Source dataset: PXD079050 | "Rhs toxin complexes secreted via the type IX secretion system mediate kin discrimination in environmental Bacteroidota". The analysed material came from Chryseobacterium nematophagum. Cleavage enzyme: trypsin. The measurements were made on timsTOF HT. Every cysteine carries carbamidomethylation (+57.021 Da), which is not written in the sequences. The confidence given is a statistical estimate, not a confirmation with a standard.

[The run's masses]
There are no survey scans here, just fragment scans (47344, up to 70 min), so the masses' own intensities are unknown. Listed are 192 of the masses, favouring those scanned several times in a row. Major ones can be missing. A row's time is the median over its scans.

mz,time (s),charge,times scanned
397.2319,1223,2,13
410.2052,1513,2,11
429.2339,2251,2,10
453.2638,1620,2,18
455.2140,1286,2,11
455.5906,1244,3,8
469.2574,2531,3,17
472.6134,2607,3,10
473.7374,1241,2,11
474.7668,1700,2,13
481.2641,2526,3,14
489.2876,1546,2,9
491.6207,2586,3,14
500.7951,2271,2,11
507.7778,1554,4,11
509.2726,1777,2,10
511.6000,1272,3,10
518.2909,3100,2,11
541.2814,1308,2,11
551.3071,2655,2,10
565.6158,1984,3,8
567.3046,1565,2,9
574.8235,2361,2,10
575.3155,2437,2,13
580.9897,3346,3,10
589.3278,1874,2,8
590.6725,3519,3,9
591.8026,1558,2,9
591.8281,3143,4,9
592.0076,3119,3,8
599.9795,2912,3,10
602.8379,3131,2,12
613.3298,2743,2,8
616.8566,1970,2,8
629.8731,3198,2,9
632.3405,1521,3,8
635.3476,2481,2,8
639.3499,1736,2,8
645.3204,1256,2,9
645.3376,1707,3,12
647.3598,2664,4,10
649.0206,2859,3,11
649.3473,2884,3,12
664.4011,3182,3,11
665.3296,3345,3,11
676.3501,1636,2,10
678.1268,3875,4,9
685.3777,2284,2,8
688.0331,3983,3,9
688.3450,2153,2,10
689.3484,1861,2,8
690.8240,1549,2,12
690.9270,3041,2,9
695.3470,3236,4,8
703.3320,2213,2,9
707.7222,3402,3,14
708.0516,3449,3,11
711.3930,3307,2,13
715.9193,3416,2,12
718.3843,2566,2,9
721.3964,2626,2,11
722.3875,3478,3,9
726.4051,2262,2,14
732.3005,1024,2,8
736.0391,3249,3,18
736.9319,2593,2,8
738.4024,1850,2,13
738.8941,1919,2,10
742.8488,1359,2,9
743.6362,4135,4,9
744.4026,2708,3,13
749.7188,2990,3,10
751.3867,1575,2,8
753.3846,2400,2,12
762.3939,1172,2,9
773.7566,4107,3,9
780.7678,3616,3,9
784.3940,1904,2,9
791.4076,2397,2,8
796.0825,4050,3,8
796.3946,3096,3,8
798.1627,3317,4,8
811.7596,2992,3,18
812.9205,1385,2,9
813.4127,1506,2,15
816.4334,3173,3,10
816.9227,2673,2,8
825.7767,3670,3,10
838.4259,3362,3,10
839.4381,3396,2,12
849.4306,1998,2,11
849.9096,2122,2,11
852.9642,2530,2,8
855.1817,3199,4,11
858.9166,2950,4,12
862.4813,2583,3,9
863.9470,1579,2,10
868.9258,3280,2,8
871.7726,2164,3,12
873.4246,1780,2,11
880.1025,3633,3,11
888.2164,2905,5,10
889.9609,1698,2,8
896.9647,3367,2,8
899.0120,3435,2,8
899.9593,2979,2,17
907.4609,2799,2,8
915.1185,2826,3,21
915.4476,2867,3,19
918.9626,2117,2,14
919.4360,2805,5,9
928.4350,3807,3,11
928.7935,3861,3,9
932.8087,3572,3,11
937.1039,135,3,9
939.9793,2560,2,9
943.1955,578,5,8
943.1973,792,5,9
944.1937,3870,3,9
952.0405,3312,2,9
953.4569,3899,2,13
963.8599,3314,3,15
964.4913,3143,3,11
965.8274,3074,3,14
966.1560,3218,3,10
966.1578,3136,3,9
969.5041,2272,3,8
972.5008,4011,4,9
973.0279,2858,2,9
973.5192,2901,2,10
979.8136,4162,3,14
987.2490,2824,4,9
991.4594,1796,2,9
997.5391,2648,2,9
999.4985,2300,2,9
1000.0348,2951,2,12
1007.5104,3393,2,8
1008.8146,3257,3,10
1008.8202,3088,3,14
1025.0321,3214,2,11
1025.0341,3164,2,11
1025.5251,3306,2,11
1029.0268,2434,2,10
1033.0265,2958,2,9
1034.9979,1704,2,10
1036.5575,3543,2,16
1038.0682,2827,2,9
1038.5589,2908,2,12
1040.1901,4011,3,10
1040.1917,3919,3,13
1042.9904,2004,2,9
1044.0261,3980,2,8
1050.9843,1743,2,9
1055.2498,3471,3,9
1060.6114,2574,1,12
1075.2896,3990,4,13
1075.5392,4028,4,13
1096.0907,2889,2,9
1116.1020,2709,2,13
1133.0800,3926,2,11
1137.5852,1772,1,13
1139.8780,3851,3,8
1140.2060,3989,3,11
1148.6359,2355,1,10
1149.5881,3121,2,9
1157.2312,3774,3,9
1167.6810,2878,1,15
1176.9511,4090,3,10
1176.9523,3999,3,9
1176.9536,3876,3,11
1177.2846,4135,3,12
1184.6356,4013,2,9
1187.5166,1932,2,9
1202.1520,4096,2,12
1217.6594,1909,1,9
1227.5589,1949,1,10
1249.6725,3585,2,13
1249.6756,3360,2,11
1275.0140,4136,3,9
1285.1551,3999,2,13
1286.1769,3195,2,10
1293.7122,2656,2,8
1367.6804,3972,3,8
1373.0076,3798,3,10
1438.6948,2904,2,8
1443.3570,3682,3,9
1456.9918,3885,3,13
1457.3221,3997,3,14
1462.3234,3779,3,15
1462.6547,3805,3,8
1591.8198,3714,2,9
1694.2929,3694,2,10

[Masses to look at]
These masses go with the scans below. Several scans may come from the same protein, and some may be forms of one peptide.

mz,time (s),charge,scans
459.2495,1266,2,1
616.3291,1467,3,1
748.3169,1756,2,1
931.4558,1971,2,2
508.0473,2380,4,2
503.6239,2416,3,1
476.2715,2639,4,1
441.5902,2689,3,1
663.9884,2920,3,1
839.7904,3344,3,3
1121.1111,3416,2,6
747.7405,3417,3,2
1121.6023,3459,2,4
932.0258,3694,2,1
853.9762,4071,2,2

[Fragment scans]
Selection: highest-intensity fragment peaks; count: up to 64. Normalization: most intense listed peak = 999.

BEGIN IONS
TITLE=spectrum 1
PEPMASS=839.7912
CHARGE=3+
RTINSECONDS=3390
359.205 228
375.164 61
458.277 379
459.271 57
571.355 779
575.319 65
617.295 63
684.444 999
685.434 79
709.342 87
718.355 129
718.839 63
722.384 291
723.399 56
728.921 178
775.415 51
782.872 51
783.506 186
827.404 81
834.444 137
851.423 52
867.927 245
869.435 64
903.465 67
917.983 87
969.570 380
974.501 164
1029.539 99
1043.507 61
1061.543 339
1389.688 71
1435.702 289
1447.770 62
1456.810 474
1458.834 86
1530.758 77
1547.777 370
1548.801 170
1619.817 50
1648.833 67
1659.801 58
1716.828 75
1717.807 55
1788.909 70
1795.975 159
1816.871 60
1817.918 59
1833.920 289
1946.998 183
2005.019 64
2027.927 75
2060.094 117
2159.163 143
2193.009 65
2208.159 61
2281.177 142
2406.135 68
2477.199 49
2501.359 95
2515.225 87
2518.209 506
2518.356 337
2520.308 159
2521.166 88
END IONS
Match: FKAFN(+0.98)LPNGAPYNLQ(+0.98)GVIIVPSR [0.80] or anything else [0.20]
Identified fragments: {"359.205": "y3", "375.164": "int PYN", "458.277": "y4", "571.355": "y5", "617.295": "int PYNLQ(+0.98)", "684.444": "y6", "709.342": "b13-18^2+", "718.355": "b13^2+", "722.384": "b6", "728.921": "y13^2+", "783.506": "y7", "867.927": "b16^2+", "969.570": "y9", "1061.543": "b10", "1435.702": "b13", "1456.810": "y13", "1530.758": "b14-18", "1548.801": "b14", "1659.801": "b15-18", "1716.828": "b16-18", "1717.807": "b16-17", "1795.975": "y17", "1816.871": "b17-17", "1833.920": "b17", "1946.998": "b18", "2060.094": "b19", "2159.163": "b20"}

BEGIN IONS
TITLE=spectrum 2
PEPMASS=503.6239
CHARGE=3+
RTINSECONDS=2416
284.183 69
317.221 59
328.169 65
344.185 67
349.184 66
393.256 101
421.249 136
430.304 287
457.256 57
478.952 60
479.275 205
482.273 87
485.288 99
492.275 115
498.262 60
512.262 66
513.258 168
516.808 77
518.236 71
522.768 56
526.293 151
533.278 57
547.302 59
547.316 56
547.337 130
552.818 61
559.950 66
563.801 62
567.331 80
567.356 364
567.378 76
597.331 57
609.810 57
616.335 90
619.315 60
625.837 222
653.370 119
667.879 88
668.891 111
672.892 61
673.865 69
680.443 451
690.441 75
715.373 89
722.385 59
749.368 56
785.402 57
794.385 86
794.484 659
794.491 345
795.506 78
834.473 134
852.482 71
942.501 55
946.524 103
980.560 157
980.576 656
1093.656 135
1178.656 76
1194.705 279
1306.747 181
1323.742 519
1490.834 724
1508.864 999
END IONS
Match: GKQ(+0.98)TLWNLHLGIK [0.95]
Identified fragments: {"284.183": "y5^2+", "317.221": "y3", "349.184": "b6-18^2+", "430.304": "y4", "482.273": "y8-17^2+", "512.262": "b5-17", "547.337": "y9^2+", "567.356": "y5", "616.335": "b11-18^2+", "653.370": "y11-18^2+", "680.443": "y6", "715.373": "b6", "794.491": "y7", "942.501": "b8", "980.560": "y8", "1093.656": "y9", "1194.705": "y10", "1323.742": "y11", "1508.864": "p"}

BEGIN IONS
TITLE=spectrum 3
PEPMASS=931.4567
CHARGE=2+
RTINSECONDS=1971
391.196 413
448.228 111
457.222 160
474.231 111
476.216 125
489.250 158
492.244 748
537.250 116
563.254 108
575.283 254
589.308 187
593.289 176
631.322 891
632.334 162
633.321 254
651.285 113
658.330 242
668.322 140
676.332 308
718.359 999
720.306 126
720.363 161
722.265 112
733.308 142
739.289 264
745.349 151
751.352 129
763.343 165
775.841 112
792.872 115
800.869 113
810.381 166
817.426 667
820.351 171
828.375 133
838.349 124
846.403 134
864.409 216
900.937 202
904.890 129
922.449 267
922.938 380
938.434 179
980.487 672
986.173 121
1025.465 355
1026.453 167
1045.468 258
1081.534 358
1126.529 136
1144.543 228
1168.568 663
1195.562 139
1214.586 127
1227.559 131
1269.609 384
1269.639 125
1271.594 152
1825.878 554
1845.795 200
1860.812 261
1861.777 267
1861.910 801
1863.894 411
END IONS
Match: INYTTTSTYVSPGCGIK [0.99]
Identified fragments: {"391.196": "b3", "474.231": "b4-18", "492.244": "b4", "575.283": "b5-18", "593.289": "b5", "631.322": "y6", "676.332": "b6-18", "718.359": "y7", "817.426": "y8", "864.409": "b8-18", "922.449": "p-18^2+", "922.938": "p-17^2+", "980.487": "y9", "1045.468": "b9", "1081.534": "y10", "1126.529": "b10-18", "1144.543": "b10", "1168.568": "y11", "1269.609": "y12"}

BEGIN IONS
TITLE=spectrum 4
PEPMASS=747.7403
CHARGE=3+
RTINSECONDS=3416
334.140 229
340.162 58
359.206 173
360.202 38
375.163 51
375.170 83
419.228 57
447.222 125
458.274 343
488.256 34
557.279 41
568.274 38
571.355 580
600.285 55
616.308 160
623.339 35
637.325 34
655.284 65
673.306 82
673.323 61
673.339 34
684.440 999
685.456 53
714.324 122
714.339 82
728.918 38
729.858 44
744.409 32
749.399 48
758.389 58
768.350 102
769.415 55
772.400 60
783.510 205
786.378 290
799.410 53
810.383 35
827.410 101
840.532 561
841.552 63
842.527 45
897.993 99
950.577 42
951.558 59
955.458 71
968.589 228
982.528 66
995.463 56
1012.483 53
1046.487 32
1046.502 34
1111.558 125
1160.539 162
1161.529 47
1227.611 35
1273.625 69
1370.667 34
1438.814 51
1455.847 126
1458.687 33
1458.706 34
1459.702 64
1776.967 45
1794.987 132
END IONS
Match: AFDLPNGAPYNLQGVIIVPSR [0.99]
Identified fragments: {"334.140": "b3", "340.162": "int PNGA", "359.206": "y3", "375.170": "int PYN", "419.228": "a4", "447.222": "b4", "458.274": "y4", "571.355": "y5", "616.308": "int PYNLQ", "684.440": "y6", "758.389": "a8", "783.510": "y7", "786.378": "b8", "840.532": "y8", "897.993": "y17^2+", "950.577": "y9-18", "951.558": "y9-17", "968.589": "y9", "1046.487": "b10", "1160.539": "b11", "1273.625": "b12", "1438.814": "y13-17", "1455.847": "y13", "1458.706": "b14", "1776.967": "y17-18", "1794.987": "y17"}

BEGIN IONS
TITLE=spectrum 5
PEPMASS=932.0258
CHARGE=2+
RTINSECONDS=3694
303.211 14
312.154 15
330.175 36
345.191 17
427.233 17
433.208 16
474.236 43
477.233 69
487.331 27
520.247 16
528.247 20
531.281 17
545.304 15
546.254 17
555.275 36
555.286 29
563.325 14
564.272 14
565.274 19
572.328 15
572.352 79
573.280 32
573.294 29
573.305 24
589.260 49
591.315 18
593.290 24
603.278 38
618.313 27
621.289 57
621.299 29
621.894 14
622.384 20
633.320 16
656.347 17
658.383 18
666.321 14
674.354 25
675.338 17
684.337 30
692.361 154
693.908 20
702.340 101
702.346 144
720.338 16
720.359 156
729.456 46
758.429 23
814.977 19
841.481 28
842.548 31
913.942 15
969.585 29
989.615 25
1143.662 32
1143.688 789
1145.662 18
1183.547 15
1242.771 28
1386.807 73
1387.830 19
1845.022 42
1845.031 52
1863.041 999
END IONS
Match: FSLESGVPGFILEAIKR [0.99]
Identified fragments: {"303.211": "y2", "330.175": "b3-18", "477.233": "b4", "487.331": "y4", "546.254": "b5-18", "564.272": "b5", "572.352": "y10^2+", "593.290": "a6", "603.278": "b6-18", "621.289": "b6", "621.894": "y11^2+", "692.361": "a7", "693.908": "y13^2+", "702.346": "b7-18", "720.359": "b7", "729.456": "y6", "758.429": "y14^2+", "814.977": "y15^2+", "842.548": "y7", "989.615": "y8", "1143.688": "y10", "1242.771": "y11", "1386.807": "y13", "1863.041": "p"}

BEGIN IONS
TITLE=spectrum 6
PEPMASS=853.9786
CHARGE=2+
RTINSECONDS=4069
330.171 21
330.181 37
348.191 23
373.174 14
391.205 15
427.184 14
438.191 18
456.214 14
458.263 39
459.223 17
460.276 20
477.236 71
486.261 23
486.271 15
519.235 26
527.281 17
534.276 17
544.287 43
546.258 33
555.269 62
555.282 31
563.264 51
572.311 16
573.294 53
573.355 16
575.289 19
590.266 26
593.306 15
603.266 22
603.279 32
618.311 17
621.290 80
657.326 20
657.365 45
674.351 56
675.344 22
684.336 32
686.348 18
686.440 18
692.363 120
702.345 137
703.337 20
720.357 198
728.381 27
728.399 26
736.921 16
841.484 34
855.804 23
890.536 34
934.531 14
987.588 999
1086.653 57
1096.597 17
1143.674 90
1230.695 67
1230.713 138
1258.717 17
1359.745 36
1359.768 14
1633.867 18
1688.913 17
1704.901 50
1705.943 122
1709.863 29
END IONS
Compared with scan 5, the neutral mass is about 156.09 Da lighter. The peaks in common include that scan's b4, b6 and b7. Moved by the same mass: scan 5's y6 to 573.355 (y5 here), y7 to 686.440 (y6 here), y10 to 987.588 (y9 here), y11 to 1086.653 (y10 here), y13 to 1230.713 (y12 here).
Match: FSLESGVPGFILEAIK [0.99]
Identified fragments: {"330.181": "b3-18", "348.191": "b3", "373.174": "int ESGV", "459.223": "b4-18", "460.276": "y4", "477.236": "b4", "546.258": "b5-18", "573.355": "y5", "603.279": "b6-18", "621.290": "b6", "657.365": "int PGFILE", "686.440": "y6", "692.363": "a7", "702.345": "b7-18", "720.357": "b7", "728.399": "y14-17^2+", "736.921": "y14^2+", "890.536": "y8", "987.588": "y9", "1086.653": "y10", "1143.674": "y11", "1230.713": "y12", "1359.745": "y13"}

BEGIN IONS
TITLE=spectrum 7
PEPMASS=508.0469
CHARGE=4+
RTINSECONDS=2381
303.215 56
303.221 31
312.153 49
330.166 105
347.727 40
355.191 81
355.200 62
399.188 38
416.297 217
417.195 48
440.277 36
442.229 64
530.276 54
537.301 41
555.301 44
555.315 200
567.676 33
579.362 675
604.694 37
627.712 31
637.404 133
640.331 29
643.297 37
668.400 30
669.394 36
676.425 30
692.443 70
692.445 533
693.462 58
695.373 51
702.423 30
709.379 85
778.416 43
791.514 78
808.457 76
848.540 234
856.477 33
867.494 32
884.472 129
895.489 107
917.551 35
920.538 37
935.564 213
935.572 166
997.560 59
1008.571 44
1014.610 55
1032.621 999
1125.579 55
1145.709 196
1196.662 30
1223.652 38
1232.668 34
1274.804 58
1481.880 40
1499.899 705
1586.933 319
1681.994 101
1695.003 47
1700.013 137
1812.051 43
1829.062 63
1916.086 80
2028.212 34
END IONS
Match: LSELSPEKLPSGVIYIKR [0.99]
Identified fragments: {"303.215": "y2", "312.153": "b3-18", "330.166": "b3", "355.200": "int PEK", "416.297": "y3", "442.229": "int SPEK", "579.362": "y4", "637.404": "y11^2+", "692.445": "y5", "791.514": "y6", "848.540": "y7", "856.477": "a8", "884.472": "b8", "917.551": "y8-18", "935.564": "y8", "997.560": "b9", "1014.610": "y9-18", "1032.621": "y9", "1145.709": "y10", "1481.880": "y13-18", "1499.899": "y13", "1586.933": "y14", "1681.994": "y15-18", "1700.013": "y15", "1829.062": "y16", "1916.086": "y17"}

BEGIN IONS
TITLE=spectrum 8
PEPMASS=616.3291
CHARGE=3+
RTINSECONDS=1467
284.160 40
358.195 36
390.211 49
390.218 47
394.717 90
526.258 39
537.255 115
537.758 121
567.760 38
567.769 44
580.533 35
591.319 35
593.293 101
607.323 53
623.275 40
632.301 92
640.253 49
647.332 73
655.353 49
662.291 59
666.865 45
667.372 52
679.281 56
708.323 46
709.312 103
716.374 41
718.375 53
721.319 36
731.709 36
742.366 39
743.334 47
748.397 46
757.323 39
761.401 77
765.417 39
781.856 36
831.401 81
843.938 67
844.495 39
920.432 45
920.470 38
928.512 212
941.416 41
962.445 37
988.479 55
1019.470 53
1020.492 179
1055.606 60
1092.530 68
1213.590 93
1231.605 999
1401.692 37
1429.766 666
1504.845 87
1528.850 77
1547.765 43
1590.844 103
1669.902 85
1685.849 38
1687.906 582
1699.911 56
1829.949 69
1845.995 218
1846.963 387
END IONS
Match: FGNVPLKAPSKN(+0.98)GSTGGSK [0.45] or anything else [0.55]
Identified fragments: {"537.758": "y12-17^2+", "593.293": "y7", "666.865": "y14^2+", "667.372": "y14^2+ iso1", "708.323": "y8", "1020.492": "y11", "1429.766": "y15", "1528.850": "y16", "1699.911": "y18"}

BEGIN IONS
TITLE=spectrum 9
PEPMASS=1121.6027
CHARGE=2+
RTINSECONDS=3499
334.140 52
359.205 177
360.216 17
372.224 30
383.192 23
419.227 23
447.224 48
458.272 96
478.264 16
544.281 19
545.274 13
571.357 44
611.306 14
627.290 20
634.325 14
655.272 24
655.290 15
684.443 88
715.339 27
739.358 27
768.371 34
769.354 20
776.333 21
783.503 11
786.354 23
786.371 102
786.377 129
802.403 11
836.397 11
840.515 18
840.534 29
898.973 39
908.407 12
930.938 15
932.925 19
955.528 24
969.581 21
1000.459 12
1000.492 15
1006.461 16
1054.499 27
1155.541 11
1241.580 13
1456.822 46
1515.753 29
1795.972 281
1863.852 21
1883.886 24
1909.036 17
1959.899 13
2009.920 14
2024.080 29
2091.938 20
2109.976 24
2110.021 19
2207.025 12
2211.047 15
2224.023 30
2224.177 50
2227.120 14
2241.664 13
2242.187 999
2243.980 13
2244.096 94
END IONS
Match: AFN(+0.98)LPNGAPYNLQ(+0.98)GVIIVPSR [0.95]
Identified fragments: {"334.140": "b3", "359.205": "y3", "419.227": "a4", "447.224": "b4", "458.272": "y4", "544.281": "b5", "571.357": "y5", "684.443": "y6", "715.339": "b7", "768.371": "b8-18", "769.354": "b8-17", "783.503": "y7", "786.377": "b8", "840.534": "y8", "969.581": "y9", "1456.822": "y13", "1795.972": "y17", "1909.036": "y18", "2024.080": "y19", "2242.187": "p"}

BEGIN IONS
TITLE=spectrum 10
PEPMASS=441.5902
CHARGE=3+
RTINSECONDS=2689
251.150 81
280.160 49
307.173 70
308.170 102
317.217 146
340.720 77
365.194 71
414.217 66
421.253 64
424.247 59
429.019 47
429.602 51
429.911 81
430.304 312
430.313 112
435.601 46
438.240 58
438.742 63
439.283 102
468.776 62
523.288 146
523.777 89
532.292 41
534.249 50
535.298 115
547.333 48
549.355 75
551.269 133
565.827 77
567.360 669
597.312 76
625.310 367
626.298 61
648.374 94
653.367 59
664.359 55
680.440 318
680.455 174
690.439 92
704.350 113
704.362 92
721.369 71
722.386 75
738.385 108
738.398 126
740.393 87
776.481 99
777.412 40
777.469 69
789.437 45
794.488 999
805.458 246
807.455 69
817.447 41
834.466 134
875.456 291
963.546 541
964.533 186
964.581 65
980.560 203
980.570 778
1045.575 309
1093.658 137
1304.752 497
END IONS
Against scan 2, this peptide measures about 186.10 Da lighter. The peaks in common include that scan's y3, y4, y5, y6, y7, y8, y9 and y9^2+.
Match: QTLWNLHLGIK [0.99]
Identified fragments: {"251.150": "int LH", "308.170": "int HLG", "317.217": "y3", "340.720": "y6^2+", "365.194": "int NLH", "414.217": "int LWN", "421.253": "int LHLG", "430.304": "y4", "523.288": "b9-18^2+", "523.777": "b9-17^2+", "532.292": "b9^2+", "547.333": "y9^2+", "551.269": "int WNLH", "567.360": "y5", "625.310": "b5-18", "626.298": "b5-17", "680.440": "y6", "738.398": "b6-18", "777.469": "y7-17", "794.488": "y7", "875.456": "b7-18", "963.546": "y8-17", "980.570": "y8", "1045.575": "b9-18", "1093.658": "y9"}

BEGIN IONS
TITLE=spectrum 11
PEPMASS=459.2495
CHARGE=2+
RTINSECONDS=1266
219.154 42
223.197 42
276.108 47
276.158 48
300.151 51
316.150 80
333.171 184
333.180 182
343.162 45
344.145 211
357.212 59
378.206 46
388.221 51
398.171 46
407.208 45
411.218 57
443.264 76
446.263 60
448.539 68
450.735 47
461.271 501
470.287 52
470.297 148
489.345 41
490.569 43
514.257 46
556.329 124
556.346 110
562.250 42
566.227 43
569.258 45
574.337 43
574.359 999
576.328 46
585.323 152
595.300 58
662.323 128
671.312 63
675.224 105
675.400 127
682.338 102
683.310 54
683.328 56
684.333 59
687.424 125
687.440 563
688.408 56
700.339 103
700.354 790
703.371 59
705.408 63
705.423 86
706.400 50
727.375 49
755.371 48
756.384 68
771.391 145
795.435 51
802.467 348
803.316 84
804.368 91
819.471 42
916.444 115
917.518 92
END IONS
Match: DDLIKDAK [0.99]
Identified fragments: {"316.150": "a3", "333.180": "y3", "344.145": "b3", "357.212": "int IKD", "443.264": "y4-18", "450.735": "p-17^2+", "461.271": "y4", "470.297": "int DLIK", "556.346": "y5-18", "574.359": "y5", "585.323": "b5", "682.338": "b6-18", "683.328": "b6-17", "687.440": "y6", "700.354": "b6", "771.391": "b7", "802.467": "y7"}

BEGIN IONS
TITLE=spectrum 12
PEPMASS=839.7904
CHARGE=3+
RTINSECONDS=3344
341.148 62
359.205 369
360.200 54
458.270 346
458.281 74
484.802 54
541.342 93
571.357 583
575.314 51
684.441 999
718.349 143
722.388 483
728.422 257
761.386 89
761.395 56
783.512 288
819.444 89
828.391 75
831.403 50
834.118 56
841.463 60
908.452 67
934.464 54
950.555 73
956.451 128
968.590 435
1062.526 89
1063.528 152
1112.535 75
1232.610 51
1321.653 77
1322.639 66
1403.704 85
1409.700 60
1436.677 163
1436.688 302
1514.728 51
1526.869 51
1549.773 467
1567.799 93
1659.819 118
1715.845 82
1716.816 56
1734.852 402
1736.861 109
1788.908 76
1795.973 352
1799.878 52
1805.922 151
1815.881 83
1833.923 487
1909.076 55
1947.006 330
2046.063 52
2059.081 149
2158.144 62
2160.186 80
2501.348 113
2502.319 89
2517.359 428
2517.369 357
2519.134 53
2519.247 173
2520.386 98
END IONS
Relative to scan 9, the neutral mass is about 275.16 Da heavier. Shared peaks include scan 9's y3, y4, y5, y6, y7, y17 and y18. Shifted by that mass: that scan's b4 to 722.388 (b6 here), b5 to 819.444 (b7 here).
Match: FKAFN(+0.98)LPN(+0.98)GAPYNLQGVIIVPSR [0.85] or anything else [0.15]
Identified fragments: {"341.148": "int PN(+0.98)GA", "359.205": "y3", "458.270": "y4", "484.802": "y9^2+", "541.342": "y10^2+", "571.357": "y5", "684.441": "y6", "722.388": "b6", "728.422": "y13^2+", "783.512": "y7", "819.444": "b7", "834.118": "p-17^3+", "908.452": "b17-18^2+", "934.464": "b8", "968.590": "y9", "1062.526": "b10", "1322.639": "b12", "1436.688": "b13", "1526.869": "y14", "1549.773": "b14", "1659.819": "b15-18", "1734.852": "b16", "1795.973": "y17", "1805.922": "a17", "1833.923": "b17", "1909.076": "y18", "1947.006": "b18", "2517.359": "p"}

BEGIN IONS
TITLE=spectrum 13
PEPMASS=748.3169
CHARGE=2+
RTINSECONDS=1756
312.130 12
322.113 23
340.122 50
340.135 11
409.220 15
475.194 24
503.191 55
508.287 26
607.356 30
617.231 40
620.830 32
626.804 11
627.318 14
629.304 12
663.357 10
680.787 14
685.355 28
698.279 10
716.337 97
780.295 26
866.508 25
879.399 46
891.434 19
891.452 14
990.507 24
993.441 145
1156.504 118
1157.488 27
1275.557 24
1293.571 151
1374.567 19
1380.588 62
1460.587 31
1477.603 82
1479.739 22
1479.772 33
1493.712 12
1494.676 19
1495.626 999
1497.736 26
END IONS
Match: DSHYNYSGYSFR [0.99]
Identified fragments: {"312.130": "a3", "322.113": "b3-18", "340.122": "b3", "409.220": "y3", "475.194": "a4", "503.191": "b4", "617.231": "b5", "629.304": "y5", "716.337": "y6", "780.295": "b6", "879.399": "y7", "993.441": "y8", "1156.504": "y9", "1275.557": "y10-18", "1293.571": "y10", "1380.588": "y11", "1495.626": "p"}

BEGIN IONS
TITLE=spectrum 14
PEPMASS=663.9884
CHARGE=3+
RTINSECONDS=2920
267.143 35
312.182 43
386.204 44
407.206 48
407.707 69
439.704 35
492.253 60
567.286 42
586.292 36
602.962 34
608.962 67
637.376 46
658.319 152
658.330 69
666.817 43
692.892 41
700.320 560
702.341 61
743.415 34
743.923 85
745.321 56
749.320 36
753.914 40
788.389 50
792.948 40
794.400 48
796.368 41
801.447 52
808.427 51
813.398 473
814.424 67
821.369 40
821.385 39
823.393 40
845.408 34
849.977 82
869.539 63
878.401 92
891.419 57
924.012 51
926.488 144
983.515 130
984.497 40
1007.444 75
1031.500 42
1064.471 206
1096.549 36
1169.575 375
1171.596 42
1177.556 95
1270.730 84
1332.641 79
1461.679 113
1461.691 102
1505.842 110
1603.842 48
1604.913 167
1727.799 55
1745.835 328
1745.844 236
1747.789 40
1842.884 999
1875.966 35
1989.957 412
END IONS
Match: FPGGGLEYGEGLLDCLHR [0.99]
Identified fragments: {"312.182": "y2", "407.206": "y6^2+", "492.253": "y8^2+", "567.286": "y4-18", "658.319": "b7", "666.817": "y11^2+", "700.320": "y5", "796.368": "y6-17", "813.398": "y6", "821.385": "b8", "878.401": "b9", "926.488": "y7", "983.515": "y8", "1007.444": "b10", "1064.471": "b11", "1169.575": "y10", "1177.556": "b12", "1332.641": "y11", "1461.679": "y12", "1727.799": "y16-18", "1745.835": "y16", "1842.884": "y17", "1989.957": "p"}

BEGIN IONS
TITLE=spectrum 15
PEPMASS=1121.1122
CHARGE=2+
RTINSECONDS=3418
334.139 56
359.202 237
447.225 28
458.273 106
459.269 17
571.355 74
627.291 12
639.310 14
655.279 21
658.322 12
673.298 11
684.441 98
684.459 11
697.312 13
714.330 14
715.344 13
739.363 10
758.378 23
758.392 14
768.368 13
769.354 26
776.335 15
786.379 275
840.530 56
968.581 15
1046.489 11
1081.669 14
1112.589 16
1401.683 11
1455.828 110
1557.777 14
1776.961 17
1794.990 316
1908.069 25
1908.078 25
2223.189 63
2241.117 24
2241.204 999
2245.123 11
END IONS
Same neutral mass as scan 4, at another charge and at about the same time. Shared peaks include that scan's y3, y4, y5, y6, y8, y9, y13 and y17.
Match: AFDLPNGAPYNLQGVIIVPSR [0.99]
Identified fragments: {"334.139": "b3", "359.202": "y3", "447.225": "b4", "458.273": "y4", "571.355": "y5", "658.322": "b6", "684.441": "y6", "715.344": "b7", "758.378": "a8", "768.368": "b8-18", "769.354": "b8-17", "786.379": "b8", "840.530": "y8", "968.581": "y9", "1046.489": "b10", "1081.669": "y10", "1112.589": "p-17^2+", "1401.683": "b13", "1455.828": "y13", "1557.777": "b15", "1776.961": "y17-18", "1794.990": "y17", "1908.069": "y18", "2241.204": "p"}

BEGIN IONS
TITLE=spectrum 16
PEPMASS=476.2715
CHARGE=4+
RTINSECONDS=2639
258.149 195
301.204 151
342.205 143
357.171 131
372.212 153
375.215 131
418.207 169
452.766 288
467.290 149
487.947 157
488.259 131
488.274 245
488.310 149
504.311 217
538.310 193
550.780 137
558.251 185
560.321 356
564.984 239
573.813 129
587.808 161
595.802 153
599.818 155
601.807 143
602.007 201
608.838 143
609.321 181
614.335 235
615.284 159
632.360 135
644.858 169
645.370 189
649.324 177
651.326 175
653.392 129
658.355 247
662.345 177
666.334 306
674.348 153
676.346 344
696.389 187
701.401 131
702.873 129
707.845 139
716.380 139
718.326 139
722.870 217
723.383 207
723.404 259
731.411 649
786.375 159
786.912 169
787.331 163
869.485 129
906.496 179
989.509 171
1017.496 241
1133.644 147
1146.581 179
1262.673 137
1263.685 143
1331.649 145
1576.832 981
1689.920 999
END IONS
Match: VILDAKENIFRDIEVK [0.90]
Identified fragments: {"342.205": "int ILD", "487.947": "y12^3+", "488.310": "y4", "731.411": "y12^2+", "869.485": "b15-18^2+", "906.496": "y7", "1133.644": "y9", "1262.673": "y10", "1263.685": "y10 iso1", "1576.832": "y13", "1689.920": "y14"}

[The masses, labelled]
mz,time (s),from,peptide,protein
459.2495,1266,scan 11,DDLIKDAK,Uncharacterized protein (A0A3M7LAF3)
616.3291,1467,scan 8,FGNVPLKAPSKN(+0.98)GSTGGSK (only a guess),"Plasmid pRiA4b Orf3-like domain-containing protein (A0A3M7L9I8), if the peptide is right"
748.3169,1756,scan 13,DSHYNYSGYSFR,Uncharacterized protein (A0A3M7LAF3)
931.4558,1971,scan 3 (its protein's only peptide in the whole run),INYTTTSTYVSPGCGIK,Lipoprotein (A0A3M7L5T9) (rests on one peptide)
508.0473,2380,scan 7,LSELSPEKLPSGVIYIKR,Uncharacterized protein (A0A3M7LAF3)
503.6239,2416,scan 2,GKQ(+0.98)TLWNLHLGIK,Plasmid pRiA4b Orf3-like domain-containing protein (A0A3M7L9I8)
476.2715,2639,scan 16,VILDAKENIFRDIEVK,Plasmid pRiA4b Orf3-like domain-containing protein (A0A3M7L9I8)
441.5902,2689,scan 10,QTLWNLHLGIK,Plasmid pRiA4b Orf3-like domain-containing protein (A0A3M7L9I8)
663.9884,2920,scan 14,FPGGGLEYGEGLLDCLHR,NUDIX hydrolase (A0A3M7LAW0)
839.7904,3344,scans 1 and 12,FKAFN(+0.98)LPN(+0.98)GAPYNLQGVIIVPSR,a variant or close relative of Uncharacterized protein (A0A3M7LAF3)
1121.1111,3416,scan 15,AFDLPNGAPYNLQGVIIVPSR,Uncharacterized protein (A0A3M7LAF3)
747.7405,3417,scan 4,AFDLPNGAPYNLQGVIIVPSR,Uncharacterized protein (A0A3M7LAF3)
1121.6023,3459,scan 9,AFN(+0.98)LPNGAPYNLQ(+0.98)GVIIVPSR,a variant or close relative of Uncharacterized protein (A0A3M7LAF3)
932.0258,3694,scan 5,FSLESGVPGFILEAIKR,Uncharacterized protein (A0A3M7L8V0)
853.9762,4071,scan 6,FSLESGVPGFILEAIK,Uncharacterized protein (A0A3M7L8V0)

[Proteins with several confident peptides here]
- Scans 2, 10 and 16: 3 peptides of Plasmid pRiA4b Orf3-like domain-containing protein (D1632_07360, A0A3M7L9I8). These scans cover residues 7-35 of its 197 residues. Scan 8 may belong here too.
- Scans 4, 7, 9, 11, 12, 13 and 15: 6 peptides of Uncharacterized protein (D1632_15750, A0A3M7LAF3) or of its close relatives. Scan 1 may belong here too.
- Scans 5 and 6: 2 peptides of Uncharacterized protein (D1632_05800, A0A3M7L8V0). These scans cover residues 124-140 of its 199 residues.